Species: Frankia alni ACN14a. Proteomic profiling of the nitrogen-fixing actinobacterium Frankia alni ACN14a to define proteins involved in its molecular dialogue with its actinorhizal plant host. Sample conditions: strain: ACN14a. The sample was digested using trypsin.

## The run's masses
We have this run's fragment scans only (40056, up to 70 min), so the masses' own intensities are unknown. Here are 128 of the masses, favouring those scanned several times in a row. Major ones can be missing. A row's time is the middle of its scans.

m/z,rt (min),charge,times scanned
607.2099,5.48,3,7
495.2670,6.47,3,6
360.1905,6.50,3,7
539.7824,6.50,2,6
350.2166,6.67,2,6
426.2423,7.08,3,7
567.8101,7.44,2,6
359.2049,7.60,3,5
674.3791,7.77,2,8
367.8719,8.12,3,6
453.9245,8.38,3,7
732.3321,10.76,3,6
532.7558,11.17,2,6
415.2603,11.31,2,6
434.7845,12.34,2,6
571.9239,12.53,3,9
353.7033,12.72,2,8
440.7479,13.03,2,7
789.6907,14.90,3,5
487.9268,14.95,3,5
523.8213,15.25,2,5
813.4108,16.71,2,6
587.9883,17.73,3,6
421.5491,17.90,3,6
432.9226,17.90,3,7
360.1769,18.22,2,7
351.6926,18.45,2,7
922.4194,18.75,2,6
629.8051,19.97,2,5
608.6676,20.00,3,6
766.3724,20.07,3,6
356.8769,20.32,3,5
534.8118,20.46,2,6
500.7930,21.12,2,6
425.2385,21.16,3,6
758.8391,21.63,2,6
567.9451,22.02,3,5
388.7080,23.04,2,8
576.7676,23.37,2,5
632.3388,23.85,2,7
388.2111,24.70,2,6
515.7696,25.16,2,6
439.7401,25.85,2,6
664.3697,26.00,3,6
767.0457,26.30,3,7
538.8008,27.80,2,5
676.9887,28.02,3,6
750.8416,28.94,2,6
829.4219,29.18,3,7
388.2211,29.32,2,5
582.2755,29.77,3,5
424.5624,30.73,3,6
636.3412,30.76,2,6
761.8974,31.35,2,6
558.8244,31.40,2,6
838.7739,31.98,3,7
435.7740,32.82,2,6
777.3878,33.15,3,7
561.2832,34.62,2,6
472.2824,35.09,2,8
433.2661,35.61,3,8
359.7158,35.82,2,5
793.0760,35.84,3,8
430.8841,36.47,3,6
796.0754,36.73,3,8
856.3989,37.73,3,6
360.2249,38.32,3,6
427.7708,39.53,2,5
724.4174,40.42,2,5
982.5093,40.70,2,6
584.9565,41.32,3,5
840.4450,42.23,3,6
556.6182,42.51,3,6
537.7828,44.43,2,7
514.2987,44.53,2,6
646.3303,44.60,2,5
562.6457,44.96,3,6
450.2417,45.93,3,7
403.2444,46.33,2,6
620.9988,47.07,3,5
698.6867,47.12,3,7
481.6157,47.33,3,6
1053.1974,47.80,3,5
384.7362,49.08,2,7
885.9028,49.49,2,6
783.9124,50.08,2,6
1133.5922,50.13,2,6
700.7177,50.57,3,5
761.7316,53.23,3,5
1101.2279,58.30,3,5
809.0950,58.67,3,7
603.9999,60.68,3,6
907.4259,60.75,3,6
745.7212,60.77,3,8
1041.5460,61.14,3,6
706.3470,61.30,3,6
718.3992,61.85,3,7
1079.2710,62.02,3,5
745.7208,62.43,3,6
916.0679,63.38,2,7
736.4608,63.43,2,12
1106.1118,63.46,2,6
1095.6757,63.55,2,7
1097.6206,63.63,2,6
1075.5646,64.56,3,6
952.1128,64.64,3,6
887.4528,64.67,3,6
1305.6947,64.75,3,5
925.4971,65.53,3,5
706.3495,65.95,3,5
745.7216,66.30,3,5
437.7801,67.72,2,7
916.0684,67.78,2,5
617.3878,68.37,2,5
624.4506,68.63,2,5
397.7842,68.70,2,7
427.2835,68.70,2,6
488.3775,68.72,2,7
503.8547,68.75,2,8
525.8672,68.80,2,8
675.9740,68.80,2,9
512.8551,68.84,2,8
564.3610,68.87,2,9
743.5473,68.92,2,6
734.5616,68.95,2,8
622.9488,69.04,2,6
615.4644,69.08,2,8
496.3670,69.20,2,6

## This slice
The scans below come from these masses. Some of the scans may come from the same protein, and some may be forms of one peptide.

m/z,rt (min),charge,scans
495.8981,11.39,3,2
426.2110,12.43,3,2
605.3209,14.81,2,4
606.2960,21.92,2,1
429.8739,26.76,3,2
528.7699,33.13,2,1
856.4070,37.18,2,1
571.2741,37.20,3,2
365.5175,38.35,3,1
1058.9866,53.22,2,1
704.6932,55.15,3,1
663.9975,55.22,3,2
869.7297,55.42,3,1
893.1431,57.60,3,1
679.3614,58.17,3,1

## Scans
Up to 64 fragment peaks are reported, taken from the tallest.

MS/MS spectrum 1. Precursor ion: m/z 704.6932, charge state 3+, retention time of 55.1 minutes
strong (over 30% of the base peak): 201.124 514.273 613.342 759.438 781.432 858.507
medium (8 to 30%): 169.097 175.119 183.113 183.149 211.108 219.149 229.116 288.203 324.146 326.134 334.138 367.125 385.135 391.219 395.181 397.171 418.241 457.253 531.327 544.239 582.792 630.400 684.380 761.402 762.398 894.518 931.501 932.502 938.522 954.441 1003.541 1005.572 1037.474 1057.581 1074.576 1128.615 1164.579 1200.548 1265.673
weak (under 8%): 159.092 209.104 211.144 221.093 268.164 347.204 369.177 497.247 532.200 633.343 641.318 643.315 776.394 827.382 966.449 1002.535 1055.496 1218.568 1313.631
Call: EVDAFVWHAYLPAVGPGQR 99%
Fragment assignments: [(159.092, "imm. W"), (169.097, "internal-PA"), (175.119, "y_1"), (183.149, "internal-LP-CO"), (201.124, "a_2"), (209.104, "internal-HA"), (211.108, "b_2-H2O"), (211.144, "internal-LP"), (229.116, "b_2"), (268.164, "internal-PAV"), (324.146, "internal-WH"), (326.134, "b_3-H2O"), (334.138, "internal-DAF"), (391.219, "y_8^2"), (395.181, "internal-WHA"), (397.171, "b_4-H2O"), (457.253, "y_4"), (497.247, "y_5-NH3"), (514.273, "y_5"), (544.239, "b_5-H2O"), (613.342, "y_6"), (633.343, "y_12^2"), (643.315, "b_6-H2O"), (684.380, "y_7"), (781.432, "y_8"), (894.518, "y_9"), (966.449, "b_8-H2O"), (1055.496, "b_9"), (1057.581, "y_10"), (1128.615, "y_11"), (1200.548, "b_10-H2O"), (1218.568, "b_10"), (1265.673, "y_12"), (1313.631, "b_11-H2O")]

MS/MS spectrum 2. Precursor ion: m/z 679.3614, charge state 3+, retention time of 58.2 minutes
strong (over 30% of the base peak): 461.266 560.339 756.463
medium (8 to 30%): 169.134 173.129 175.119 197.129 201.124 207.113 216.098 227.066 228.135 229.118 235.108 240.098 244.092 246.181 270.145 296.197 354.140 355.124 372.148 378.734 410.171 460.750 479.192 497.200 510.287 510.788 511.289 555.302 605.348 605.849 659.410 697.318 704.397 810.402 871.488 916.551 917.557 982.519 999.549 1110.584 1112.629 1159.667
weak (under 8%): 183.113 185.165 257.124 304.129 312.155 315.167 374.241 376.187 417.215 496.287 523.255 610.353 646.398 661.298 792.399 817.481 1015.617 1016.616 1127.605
Call: LSSFFDLVQQDPVVSQVK 99%
Fragment assignments: [(169.134, "internal-PV-CO"), (173.129, "a_2"), (183.113, "b_2-H2O"), (197.129, "internal-PV"), (201.124, "b_2"), (207.113, "internal-SF-CO"), (216.098, "internal-SQ"), (228.135, "internal-VQ"), (229.118, "internal-DL"), (235.108, "internal-SF"), (244.092, "internal-QD"), (246.181, "y_2"), (257.124, "internal-QQ"), (270.145, "b_3-H2O"), (296.197, "internal-PVV"), (312.155, "internal-DPV"), (315.167, "internal-VSQ"), (372.148, "internal-QQD"), (374.241, "y_3"), (376.187, "internal-FDL"), (378.734, "y_7^2"), (410.171, "internal-FFD"), (417.215, "b_4-H2O"), (497.200, "internal-SFFD"), (511.289, "internal-PVVSQ"), (523.255, "internal-FFDL"), (555.302, "y_10-H2O^2"), (560.339, "y_5"), (610.353, "internal-PVVSQV"), (659.410, "y_6"), (697.318, "b_6"), (756.463, "y_7"), (792.399, "b_7-H2O"), (810.402, "b_7"), (871.488, "y_8"), (982.519, "y_9-NH3"), (999.549, "y_9"), (1110.584, "y_10-NH3"), (1127.605, "y_10")]
Looks chimeric with: RLVELGHDVVVLLDSITR [z=3] - y_1 175.119, y_6 704.397, y_7 817.481, y_8 916.551, y_9 1015.617

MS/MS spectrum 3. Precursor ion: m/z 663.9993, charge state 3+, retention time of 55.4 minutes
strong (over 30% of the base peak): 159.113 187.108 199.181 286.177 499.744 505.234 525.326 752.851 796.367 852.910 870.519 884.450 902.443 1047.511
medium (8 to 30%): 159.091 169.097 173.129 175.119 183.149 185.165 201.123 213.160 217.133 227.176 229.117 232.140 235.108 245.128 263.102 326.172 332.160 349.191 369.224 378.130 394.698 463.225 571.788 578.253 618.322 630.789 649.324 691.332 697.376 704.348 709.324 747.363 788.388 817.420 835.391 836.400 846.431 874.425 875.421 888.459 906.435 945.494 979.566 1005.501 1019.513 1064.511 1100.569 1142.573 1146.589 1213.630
Call: SVVISPFFDWN(+0.98)GDRPPR 98%
Fragment assignments: [(159.091, "imm. W"), (159.113, "a_2"), (169.097, "b_2-H2O"), (173.129, "internal-IS-CO"), (175.119, "y_1"), (185.165, "internal-VI-CO"), (187.108, "b_2"), (201.123, "internal-IS"), (213.160, "internal-VI"), (217.133, "internal-PF-CO"), (235.108, "internal-FD-CO"), (245.128, "internal-PF"), (263.102, "internal-FD"), (286.177, "b_3"), (332.160, "internal-SPF"), (349.191, "y_6^2"), (369.224, "y_3"), (499.744, "y_8^2"), (525.326, "y_4"), (630.789, "y_10^2"), (697.376, "y_6"), (752.851, "y_12^2"), (796.367, "y_13^2"), (852.910, "y_14^2"), (902.443, "y_15^2")]

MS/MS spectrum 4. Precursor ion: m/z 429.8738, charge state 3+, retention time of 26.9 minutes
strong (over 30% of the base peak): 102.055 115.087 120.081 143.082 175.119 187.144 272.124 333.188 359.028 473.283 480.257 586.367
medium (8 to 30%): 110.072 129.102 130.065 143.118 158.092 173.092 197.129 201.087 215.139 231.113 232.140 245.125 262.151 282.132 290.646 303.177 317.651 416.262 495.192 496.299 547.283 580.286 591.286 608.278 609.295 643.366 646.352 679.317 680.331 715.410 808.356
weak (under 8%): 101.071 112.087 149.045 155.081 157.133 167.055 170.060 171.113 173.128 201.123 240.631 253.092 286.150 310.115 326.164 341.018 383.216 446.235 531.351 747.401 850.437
Call: GQDHGIAEFASR 99%
Fragment assignments: [(101.071, "imm. Q"), (102.055, "imm. E"), (110.072, "imm. H"), (112.087, "imm. R-NH3"), (120.081, "imm. F"), (158.092, "a_2"), (175.119, "y_1"), (240.631, "y_4^2"), (245.125, "y_2-NH3"), (262.151, "y_2"), (310.115, "internal-DHG"), (333.188, "y_3"), (480.257, "y_4"), (495.192, "b_5"), (580.286, "a_6"), (591.286, "y_5-H2O"), (608.278, "b_6"), (609.295, "y_5"), (679.317, "b_7"), (680.331, "y_6"), (808.356, "b_8"), (850.437, "y_8")]

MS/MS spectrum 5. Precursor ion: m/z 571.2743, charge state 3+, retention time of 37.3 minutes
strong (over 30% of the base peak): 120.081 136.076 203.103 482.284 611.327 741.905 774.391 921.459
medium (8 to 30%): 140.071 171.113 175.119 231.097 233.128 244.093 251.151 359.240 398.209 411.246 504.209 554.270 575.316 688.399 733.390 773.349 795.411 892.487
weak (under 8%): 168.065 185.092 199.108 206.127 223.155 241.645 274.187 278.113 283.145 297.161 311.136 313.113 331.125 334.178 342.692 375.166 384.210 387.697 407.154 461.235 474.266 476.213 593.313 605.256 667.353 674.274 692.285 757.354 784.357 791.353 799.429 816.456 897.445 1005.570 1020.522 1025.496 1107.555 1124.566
Call: TPYNESVFYEAHVR 99%
Fragment assignments: [(120.081, "imm. F"), (136.076, "imm. Y"), (171.113, "a_2"), (175.119, "y_1"), (199.108, "b_2"), (206.127, "y_3^2"), (233.128, "y_4-NH3^2"), (241.645, "y_4^2"), (244.093, "internal-NE"), (274.187, "y_2"), (278.113, "internal-YN"), (283.145, "internal-FY-CO"), (297.161, "y_5-H2O^2"), (311.136, "internal-FY"), (313.113, "internal-NES-H2O"), (331.125, "internal-NES"), (334.178, "a_3"), (375.166, "internal-PYN"), (387.697, "y_6^2"), (407.154, "internal-YNE"), (411.246, "y_3"), (461.235, "y_7^2"), (476.213, "b_4"), (482.284, "y_4"), (504.209, "internal-PYNE"), (593.313, "y_5-H2O"), (605.256, "b_5"), (611.327, "y_5"), (674.274, "b_6-H2O"), (692.285, "b_6"), (757.354, "y_12^2"), (773.349, "b_7-H2O"), (774.391, "y_6"), (791.353, "b_7"), (921.459, "y_7"), (1020.522, "y_8"), (1107.555, "y_9")]
Looks chimeric with: TEPGRGGEIQITDALR [z=3] - b_2 231.097, y_3 359.240, y_4 474.266, y_5 575.316, y_6 688.399, b_8 784.357, y_7 816.456, b_9 897.445, b_10 1025.496

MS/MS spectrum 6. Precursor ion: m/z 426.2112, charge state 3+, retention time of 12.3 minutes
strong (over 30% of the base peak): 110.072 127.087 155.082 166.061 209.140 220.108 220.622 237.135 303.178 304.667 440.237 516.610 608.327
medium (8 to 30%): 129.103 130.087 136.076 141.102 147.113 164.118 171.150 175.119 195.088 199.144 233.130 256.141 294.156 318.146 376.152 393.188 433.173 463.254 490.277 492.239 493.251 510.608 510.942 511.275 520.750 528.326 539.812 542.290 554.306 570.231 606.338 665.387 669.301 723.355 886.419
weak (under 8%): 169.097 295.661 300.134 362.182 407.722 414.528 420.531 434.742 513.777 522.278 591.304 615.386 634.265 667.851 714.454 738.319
Call: VHGPYDPAHGAR 99%
Fragment assignments: [(110.072, "imm. H"), (127.087, "internal-GP-CO"), (136.076, "imm. Y"), (141.102, "internal-PA-CO"), (155.082, "internal-GP"), (169.097, "internal-PA"), (175.119, "y_1"), (195.088, "internal-HG"), (209.140, "a_2"), (220.622, "y_4^2"), (237.135, "b_2"), (256.141, "y_5^2"), (294.156, "b_3"), (303.178, "y_3"), (304.667, "y_6^2"), (318.146, "internal-GPY"), (362.182, "y_7^2"), (376.152, "internal-PYD"), (393.188, "y_11^3"), (433.173, "internal-GPYD"), (440.237, "y_4"), (492.239, "y_9^2"), (511.275, "y_5"), (520.750, "y_10^2"), (591.304, "y_6-NH3"), (608.327, "y_6"), (669.301, "b_6"), (723.355, "y_7"), (886.419, "y_8")]
Looks chimeric with: HVQQLVK [z=2] - y_1 147.113, b_4 493.251, b_5 606.338, y_5 615.386, y_6 714.454

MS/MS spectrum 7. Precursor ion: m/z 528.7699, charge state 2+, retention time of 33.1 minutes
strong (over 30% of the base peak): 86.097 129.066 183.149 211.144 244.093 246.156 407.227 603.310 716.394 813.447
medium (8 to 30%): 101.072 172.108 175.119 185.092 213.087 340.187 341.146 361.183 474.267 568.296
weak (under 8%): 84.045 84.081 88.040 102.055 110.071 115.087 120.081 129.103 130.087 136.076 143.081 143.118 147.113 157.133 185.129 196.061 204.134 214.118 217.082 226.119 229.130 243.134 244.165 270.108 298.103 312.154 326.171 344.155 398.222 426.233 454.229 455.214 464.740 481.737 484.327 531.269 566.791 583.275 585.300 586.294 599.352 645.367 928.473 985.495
Call: AGDPIEIDAR 99%
Fragment assignments: [(84.045, "imm. E-H2O"), (86.097, "imm. L/I"), (88.040, "imm. D"), (101.072, "a_2"), (102.055, "imm. E"), (129.066, "b_2"), (175.119, "y_1"), (183.149, "internal-PI-CO"), (185.092, "internal-DP-CO"), (211.144, "internal-PI"), (213.087, "internal-DP"), (229.130, "y_2-NH3"), (243.134, "internal-IE"), (244.093, "b_3"), (246.156, "y_2"), (270.108, "internal-GDP"), (326.171, "internal-DPI"), (340.187, "internal-PIE"), (341.146, "b_4"), (344.155, "y_3-NH3"), (361.183, "y_3"), (398.222, "y_7-H2O^2"), (407.227, "y_7^2"), (426.233, "a_5"), (454.229, "b_5"), (455.214, "internal-DPIE"), (464.740, "y_8^2"), (474.267, "y_4"), (568.296, "internal-PIEID"), (583.275, "b_6"), (585.300, "y_5-H2O"), (603.310, "y_5"), (716.394, "y_6"), (813.447, "y_7"), (928.473, "y_8"), (985.495, "y_9")]

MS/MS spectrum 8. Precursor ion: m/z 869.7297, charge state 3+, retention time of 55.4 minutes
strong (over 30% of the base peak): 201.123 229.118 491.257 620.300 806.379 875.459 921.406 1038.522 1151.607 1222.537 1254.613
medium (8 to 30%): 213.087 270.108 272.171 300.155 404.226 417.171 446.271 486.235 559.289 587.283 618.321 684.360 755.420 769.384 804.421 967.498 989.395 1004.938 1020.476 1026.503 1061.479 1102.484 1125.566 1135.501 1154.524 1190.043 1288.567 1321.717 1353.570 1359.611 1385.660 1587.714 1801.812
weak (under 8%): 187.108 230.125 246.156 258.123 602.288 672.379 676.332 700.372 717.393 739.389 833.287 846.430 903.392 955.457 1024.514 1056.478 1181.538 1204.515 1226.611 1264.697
Call: DIAWLRPDGTEMSDVDWESGTAR 99%
Fragment assignments: [(201.123, "a_2"), (213.087, "internal-PD"), (229.118, "b_2"), (246.156, "y_2"), (258.123, "internal-AW"), (270.108, "internal-PDG"), (300.155, "b_3"), (404.226, "y_4"), (486.235, "b_4"), (491.257, "y_5"), (602.288, "y_6-H2O"), (620.300, "y_6"), (755.420, "b_6"), (806.379, "y_7"), (903.392, "y_8-H2O"), (921.406, "y_8"), (967.498, "b_8"), (1004.938, "y_18^2"), (1020.476, "y_9"), (1024.514, "b_9"), (1061.479, "y_19^2"), (1102.484, "b_19^2"), (1125.566, "b_10"), (1135.501, "y_10"), (1154.524, "y_20^2"), (1190.043, "y_21^2"), (1204.515, "y_11-H2O"), (1222.537, "y_11"), (1226.611, "a_11"), (1254.613, "b_11"), (1353.570, "y_12"), (1385.660, "b_12"), (1587.714, "b_14"), (1801.812, "b_16")]

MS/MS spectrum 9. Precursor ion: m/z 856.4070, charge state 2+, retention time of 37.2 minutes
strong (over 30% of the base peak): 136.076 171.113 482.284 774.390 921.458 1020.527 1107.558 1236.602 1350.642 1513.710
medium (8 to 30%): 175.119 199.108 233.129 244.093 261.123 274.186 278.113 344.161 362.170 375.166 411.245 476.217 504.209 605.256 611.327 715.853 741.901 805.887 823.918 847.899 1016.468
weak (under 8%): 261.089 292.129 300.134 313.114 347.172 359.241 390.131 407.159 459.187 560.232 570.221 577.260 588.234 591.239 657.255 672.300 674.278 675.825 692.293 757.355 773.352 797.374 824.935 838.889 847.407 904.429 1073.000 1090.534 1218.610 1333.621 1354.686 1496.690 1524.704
The same neutral mass as scan 5, in a different charge state and at about the same time. Recurring here: that scan's y_3, y_4, y_5, y_6, y_7, y_8, y_9 and y_12^2.
Call: TPYNESVFYEAHVR 99%
Fragment assignments: [(136.076, "imm. Y"), (171.113, "a_2"), (175.119, "y_1"), (199.108, "b_2"), (233.129, "internal-PY-CO"), (244.093, "internal-NE"), (261.123, "internal-PY"), (274.186, "y_2"), (278.113, "internal-YN"), (344.161, "b_3-H2O"), (362.170, "b_3"), (375.166, "internal-PYN"), (407.159, "internal-YNE"), (411.245, "y_3"), (459.187, "b_4-NH3"), (476.217, "b_4"), (482.284, "y_4"), (504.209, "internal-PYNE"), (577.260, "a_5"), (588.234, "b_5-NH3"), (591.239, "internal-PYNES"), (605.256, "b_5"), (611.327, "y_5"), (674.278, "b_6-H2O"), (675.825, "y_11^2"), (692.293, "b_6"), (757.355, "y_12^2"), (773.352, "b_7-H2O"), (774.390, "y_6"), (797.374, "y_13-NH3^2"), (805.887, "y_13^2"), (847.407, "prec-H2O^2"), (847.899, "prec-NH3^2"), (904.429, "y_7-NH3"), (921.458, "y_7"), (1020.527, "y_8"), (1090.534, "y_9-NH3"), (1107.558, "y_9"), (1236.602, "y_10"), (1333.621, "y_11-NH3"), (1350.642, "y_11"), (1496.690, "y_12-NH3"), (1513.710, "y_12")]

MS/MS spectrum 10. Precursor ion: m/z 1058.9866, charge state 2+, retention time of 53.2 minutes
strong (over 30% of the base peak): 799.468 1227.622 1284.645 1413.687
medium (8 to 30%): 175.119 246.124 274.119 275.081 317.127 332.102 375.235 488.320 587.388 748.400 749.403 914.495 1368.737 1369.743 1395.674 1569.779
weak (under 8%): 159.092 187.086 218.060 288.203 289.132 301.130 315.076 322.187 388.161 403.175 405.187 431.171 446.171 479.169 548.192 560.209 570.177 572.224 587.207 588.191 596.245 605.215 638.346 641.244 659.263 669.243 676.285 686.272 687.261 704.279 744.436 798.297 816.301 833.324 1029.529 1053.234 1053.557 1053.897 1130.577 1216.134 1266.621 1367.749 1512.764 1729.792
Call: SWNC(+57.02)GVEGPTDDPDVLSLR 99%
Fragment assignments: [(159.092, "imm. W"), (175.119, "y_1"), (218.060, "internal-C(+57.02)G"), (246.124, "a_2"), (274.119, "b_2"), (275.081, "internal-NC(+57.02)"), (288.203, "y_2"), (301.130, "internal-WN"), (317.127, "internal-C(+57.02)GV"), (332.102, "internal-NC(+57.02)G"), (375.235, "y_3"), (388.161, "b_3"), (431.171, "internal-NC(+57.02)GV"), (446.171, "internal-C(+57.02)GVE"), (488.320, "y_4"), (548.192, "b_4"), (587.207, "b_5-H2O"), (587.388, "y_5"), (588.191, "b_5-NH3"), (605.215, "b_5"), (641.244, "internal-PTDDPD"), (676.285, "a_6"), (686.272, "b_6-H2O"), (687.261, "b_6-NH3"), (704.279, "b_6"), (799.468, "y_7"), (816.301, "b_7-NH3"), (833.324, "b_7"), (914.495, "y_8"), (1029.529, "y_9"), (1130.577, "y_10"), (1227.622, "y_11"), (1284.645, "y_12"), (1395.674, "y_13-H2O"), (1413.687, "y_13"), (1512.764, "y_14"), (1569.779, "y_15")]

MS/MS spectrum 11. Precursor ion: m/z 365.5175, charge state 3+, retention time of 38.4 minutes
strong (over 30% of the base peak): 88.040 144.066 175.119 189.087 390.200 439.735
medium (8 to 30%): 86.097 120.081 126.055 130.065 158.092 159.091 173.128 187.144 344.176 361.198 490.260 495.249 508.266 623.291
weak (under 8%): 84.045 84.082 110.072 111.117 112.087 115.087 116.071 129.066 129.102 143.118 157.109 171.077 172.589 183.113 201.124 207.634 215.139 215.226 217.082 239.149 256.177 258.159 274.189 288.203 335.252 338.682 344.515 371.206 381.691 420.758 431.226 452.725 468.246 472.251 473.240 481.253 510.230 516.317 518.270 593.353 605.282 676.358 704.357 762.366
Call: DTVRDFWR 99%
Fragment assignments: [(88.040, "a_1"), (112.087, "imm. R-NH3"), (120.081, "imm. F"), (157.109, "y_1-H2O"), (158.092, "y_1-NH3"), (159.091, "imm. W"), (172.589, "y_2-NH3^2"), (173.128, "internal-TV-CO"), (175.119, "y_1"), (183.113, "internal-TV-H2O"), (189.087, "a_2"), (201.124, "internal-TV"), (217.082, "b_2"), (256.177, "internal-VR"), (361.198, "y_2"), (371.206, "internal-VRD"), (381.691, "y_5-NH3^2"), (390.200, "y_5^2"), (431.226, "y_6-NH3^2"), (439.735, "y_6^2"), (472.251, "b_4"), (481.253, "y_7-H2O^2"), (490.260, "y_7^2"), (508.266, "y_3"), (518.270, "internal-VRDF"), (605.282, "y_4-H2O"), (623.291, "y_4"), (762.366, "y_5-NH3")]

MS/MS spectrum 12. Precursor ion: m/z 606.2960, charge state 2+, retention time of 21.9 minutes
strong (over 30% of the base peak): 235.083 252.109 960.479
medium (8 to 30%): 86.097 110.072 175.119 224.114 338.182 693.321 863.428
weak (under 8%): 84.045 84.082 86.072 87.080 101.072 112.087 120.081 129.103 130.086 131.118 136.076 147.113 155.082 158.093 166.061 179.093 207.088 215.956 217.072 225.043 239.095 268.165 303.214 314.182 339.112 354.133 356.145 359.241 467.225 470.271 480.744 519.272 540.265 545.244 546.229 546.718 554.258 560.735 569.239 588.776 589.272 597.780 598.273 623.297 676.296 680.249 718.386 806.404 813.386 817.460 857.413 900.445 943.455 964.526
Call: NHPGLPEEYR 99%
Fragment assignments: [(84.045, "imm. E-H2O"), (86.097, "imm. L/I"), (110.072, "imm. H"), (112.087, "imm. R-NH3"), (136.076, "imm. Y"), (155.082, "internal-PG"), (158.093, "y_1-NH3"), (175.119, "y_1"), (224.114, "a_2"), (235.083, "b_2-NH3"), (252.109, "b_2"), (268.165, "internal-PGL"), (338.182, "y_2"), (356.145, "internal-PEE"), (467.225, "y_3"), (480.744, "y_8^2"), (519.272, "b_5"), (540.265, "y_9-H2O^2"), (597.780, "prec-NH3^2"), (676.296, "y_5-NH3"), (693.321, "y_5"), (806.404, "y_6"), (863.428, "y_7"), (943.455, "y_8-NH3"), (960.479, "y_8")]

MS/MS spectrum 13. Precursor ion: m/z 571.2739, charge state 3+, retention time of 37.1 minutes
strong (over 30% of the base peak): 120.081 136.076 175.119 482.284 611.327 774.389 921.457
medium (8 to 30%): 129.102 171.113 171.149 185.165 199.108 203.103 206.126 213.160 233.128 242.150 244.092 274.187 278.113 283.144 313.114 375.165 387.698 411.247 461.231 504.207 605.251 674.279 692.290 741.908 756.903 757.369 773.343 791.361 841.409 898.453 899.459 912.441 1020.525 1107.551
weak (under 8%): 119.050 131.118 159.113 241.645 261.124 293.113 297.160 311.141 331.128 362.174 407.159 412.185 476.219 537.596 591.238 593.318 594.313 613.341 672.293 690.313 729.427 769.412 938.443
The same neutral mass as scan 9, at another charge and at about the same time. The peaks in common include that scan's y_2, y_3, y_4, y_5, y_6, y_7, y_8 and y_9.
Call: TPYNESVFYEAHVR 99%
Fragment assignments: [(120.081, "imm. F"), (136.076, "imm. Y"), (171.113, "a_2"), (175.119, "y_1"), (199.108, "b_2"), (206.126, "y_3^2"), (233.128, "y_4-NH3^2"), (241.645, "y_4^2"), (244.092, "internal-NE"), (261.124, "internal-PY"), (274.187, "y_2"), (278.113, "internal-YN"), (283.144, "internal-FY-CO"), (293.113, "internal-YE"), (297.160, "y_5-H2O^2"), (311.141, "internal-FY"), (313.114, "internal-NES-H2O"), (331.128, "internal-NES"), (362.174, "b_3"), (375.165, "internal-PYN"), (387.698, "y_6^2"), (407.159, "internal-YNE"), (411.247, "y_3"), (461.231, "y_7^2"), (476.219, "b_4"), (482.284, "y_4"), (504.207, "internal-PYNE"), (537.596, "y_13^3"), (591.238, "internal-PYNES"), (593.318, "y_5-H2O"), (605.251, "b_5"), (611.327, "y_5"), (674.279, "b_6-H2O"), (690.313, "internal-PYNESV"), (692.290, "b_6"), (773.343, "b_7-H2O"), (774.389, "y_6"), (791.361, "b_7"), (921.457, "y_7"), (1020.525, "y_8"), (1107.551, "y_9")]

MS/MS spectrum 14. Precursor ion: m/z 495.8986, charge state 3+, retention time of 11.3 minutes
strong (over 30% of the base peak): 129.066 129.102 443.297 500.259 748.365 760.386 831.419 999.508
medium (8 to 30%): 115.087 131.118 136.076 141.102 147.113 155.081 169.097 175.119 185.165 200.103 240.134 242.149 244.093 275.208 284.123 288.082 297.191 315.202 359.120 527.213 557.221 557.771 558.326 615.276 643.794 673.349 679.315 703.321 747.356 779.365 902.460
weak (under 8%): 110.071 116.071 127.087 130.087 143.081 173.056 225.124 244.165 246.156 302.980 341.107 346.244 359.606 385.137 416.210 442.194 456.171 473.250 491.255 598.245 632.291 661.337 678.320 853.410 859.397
Call: GAAGDDPAASDDPAKK 99%
Fragment assignments: [(115.087, "internal-AA-CO"), (129.066, "b_2"), (129.102, "y_1-H2O"), (130.087, "y_1-NH3"), (141.102, "internal-PA-CO"), (143.081, "internal-AA"), (147.113, "y_1"), (169.097, "internal-PA"), (173.056, "internal-GD"), (200.103, "b_3"), (240.134, "internal-PAA"), (244.093, "internal-AGD"), (275.208, "y_2"), (284.123, "internal-DPA"), (288.082, "internal-GDD"), (297.191, "internal-PAK"), (346.244, "y_3"), (359.120, "internal-AGDD"), (385.137, "internal-GDDP"), (416.210, "y_8^2"), (442.194, "internal-PAASD"), (443.297, "y_4"), (491.255, "y_10-H2O^2"), (500.259, "y_10^2"), (557.221, "internal-PAASDD"), (557.771, "y_11^2"), (558.326, "y_5"), (643.794, "y_13^2"), (673.349, "y_6"), (679.315, "y_14^2"), (760.386, "y_7"), (831.419, "y_8"), (902.460, "y_9"), (999.508, "y_10")]

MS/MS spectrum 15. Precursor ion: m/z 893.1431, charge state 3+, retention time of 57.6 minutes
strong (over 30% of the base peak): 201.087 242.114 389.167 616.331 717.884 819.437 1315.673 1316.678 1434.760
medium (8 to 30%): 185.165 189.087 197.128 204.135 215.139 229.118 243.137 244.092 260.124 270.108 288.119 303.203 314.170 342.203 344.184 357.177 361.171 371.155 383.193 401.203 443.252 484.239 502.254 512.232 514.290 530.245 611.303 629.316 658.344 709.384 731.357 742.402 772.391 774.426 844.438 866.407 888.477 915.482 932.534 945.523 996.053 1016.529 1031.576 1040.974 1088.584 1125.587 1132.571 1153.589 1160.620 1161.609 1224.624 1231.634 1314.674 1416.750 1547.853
Call: STAEIDATLEVIPLAHTALDPTDVGK 90%
Fragment assignments: [(189.087, "b_2"), (197.128, "internal-TL-H2O"), (201.087, "internal-AE"), (204.135, "y_2"), (215.139, "internal-TL"), (229.118, "internal-ID"), (242.114, "b_3-H2O"), (260.124, "b_3"), (270.108, "internal-DAT-H2O"), (288.119, "internal-DAT"), (303.203, "y_3"), (314.170, "internal-AEI"), (342.203, "internal-LEV"), (344.184, "internal-TLE"), (357.177, "y_7-H2O^2"), (361.171, "a_4"), (371.155, "b_4-H2O"), (389.167, "b_4"), (401.203, "y_4-NH3"), (443.252, "internal-TLEV"), (484.239, "b_5-H2O"), (502.254, "b_5"), (616.331, "y_6"), (717.884, "y_14^2"), (731.357, "y_7"), (774.426, "y_15^2"), (844.438, "y_8"), (888.477, "y_17^2"), (915.482, "y_9"), (1016.529, "y_10"), (1088.584, "y_21^2"), (1153.589, "y_11"), (1224.624, "y_12"), (1416.750, "y_14-H2O"), (1434.760, "y_14"), (1547.853, "y_15")]

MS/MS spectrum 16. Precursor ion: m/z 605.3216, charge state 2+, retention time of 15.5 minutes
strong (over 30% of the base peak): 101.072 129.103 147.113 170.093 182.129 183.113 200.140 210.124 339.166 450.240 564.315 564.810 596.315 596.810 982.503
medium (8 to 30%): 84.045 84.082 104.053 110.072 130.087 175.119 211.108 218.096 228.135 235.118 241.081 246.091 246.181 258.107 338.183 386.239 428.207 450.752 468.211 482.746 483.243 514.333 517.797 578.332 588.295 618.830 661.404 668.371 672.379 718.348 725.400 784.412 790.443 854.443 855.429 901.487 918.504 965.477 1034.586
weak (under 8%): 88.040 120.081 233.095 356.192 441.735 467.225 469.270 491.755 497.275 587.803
Call: QVQEFKGM(+15.99)VK 99%
Fragment assignments: [(84.045, "imm. E-H2O"), (84.082, "imm. K-NH3"), (101.072, "a_1"), (104.053, "imm. M"), (120.081, "imm. F"), (129.103, "y_1-H2O"), (130.087, "y_1-NH3"), (147.113, "y_1"), (200.140, "a_2"), (210.124, "b_2-H2O"), (211.108, "b_2-NH3"), (228.135, "b_2"), (246.181, "y_2"), (258.107, "internal-QE"), (338.183, "b_3-H2O"), (339.166, "b_3-NH3"), (356.192, "b_3"), (386.239, "y_4-CH4SO"), (450.240, "y_4"), (467.225, "b_4-H2O"), (468.211, "b_4-NH3"), (482.746, "y_8-H2O^2"), (483.243, "y_8-NH3^2"), (491.755, "y_8^2"), (514.333, "y_5-CH4SO"), (578.332, "y_5"), (596.315, "prec-H2O^2"), (596.810, "prec-NH3^2"), (661.404, "y_6-CH4SO"), (725.400, "y_6"), (790.443, "y_7-CH4SO"), (854.443, "y_7"), (918.504, "y_8-CH4SO"), (965.477, "y_8-NH3"), (982.503, "y_8")]

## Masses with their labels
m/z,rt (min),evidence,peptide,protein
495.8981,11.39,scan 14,GAAGDDPAASDDPAKK,iam
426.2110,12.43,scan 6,VHGPYDPAHGAR,iam
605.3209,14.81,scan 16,QVQEFKGM(+15.99)VK,iam
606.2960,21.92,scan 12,NHPGLPEEYR,iam
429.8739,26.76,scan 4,GQDHGIAEFASR,iam
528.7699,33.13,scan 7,AGDPIEIDAR,iam
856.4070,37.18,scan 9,TPYNESVFYEAHVR,iam
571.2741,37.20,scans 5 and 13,TPYNESVFYEAHVR,iam
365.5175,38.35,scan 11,DTVRDFWR,iam
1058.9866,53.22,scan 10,SWNC(+57.02)GVEGPTDDPDVLSLR,iam
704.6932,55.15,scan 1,EVDAFVWHAYLPAVGPGQR,iam
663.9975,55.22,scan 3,SVVISPFFDWN(+0.98)GDRPPR,iam
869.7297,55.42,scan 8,DIAWLRPDGTEMSDVDWESGTAR,iam
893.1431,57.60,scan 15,STAEIDATLEVIPLAHTALDPTDVGK,iam
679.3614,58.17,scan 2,LSSFFDLVQQDPVVSQVK,iam

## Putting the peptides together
- Scans 1, 2, 3, 4, 5, 6, 7, 8, 9, 10, 11, 12, 13, 14, 15 and 16: 14 peptides of Isoamylase (iam, Q0RNW9). These scans cover residues 77-95, 100-111, 159-189, 194-203, 272-281, 385-402, 433-452, 509-527, 621-659, 718-743 and 747-756 of its 765 residues.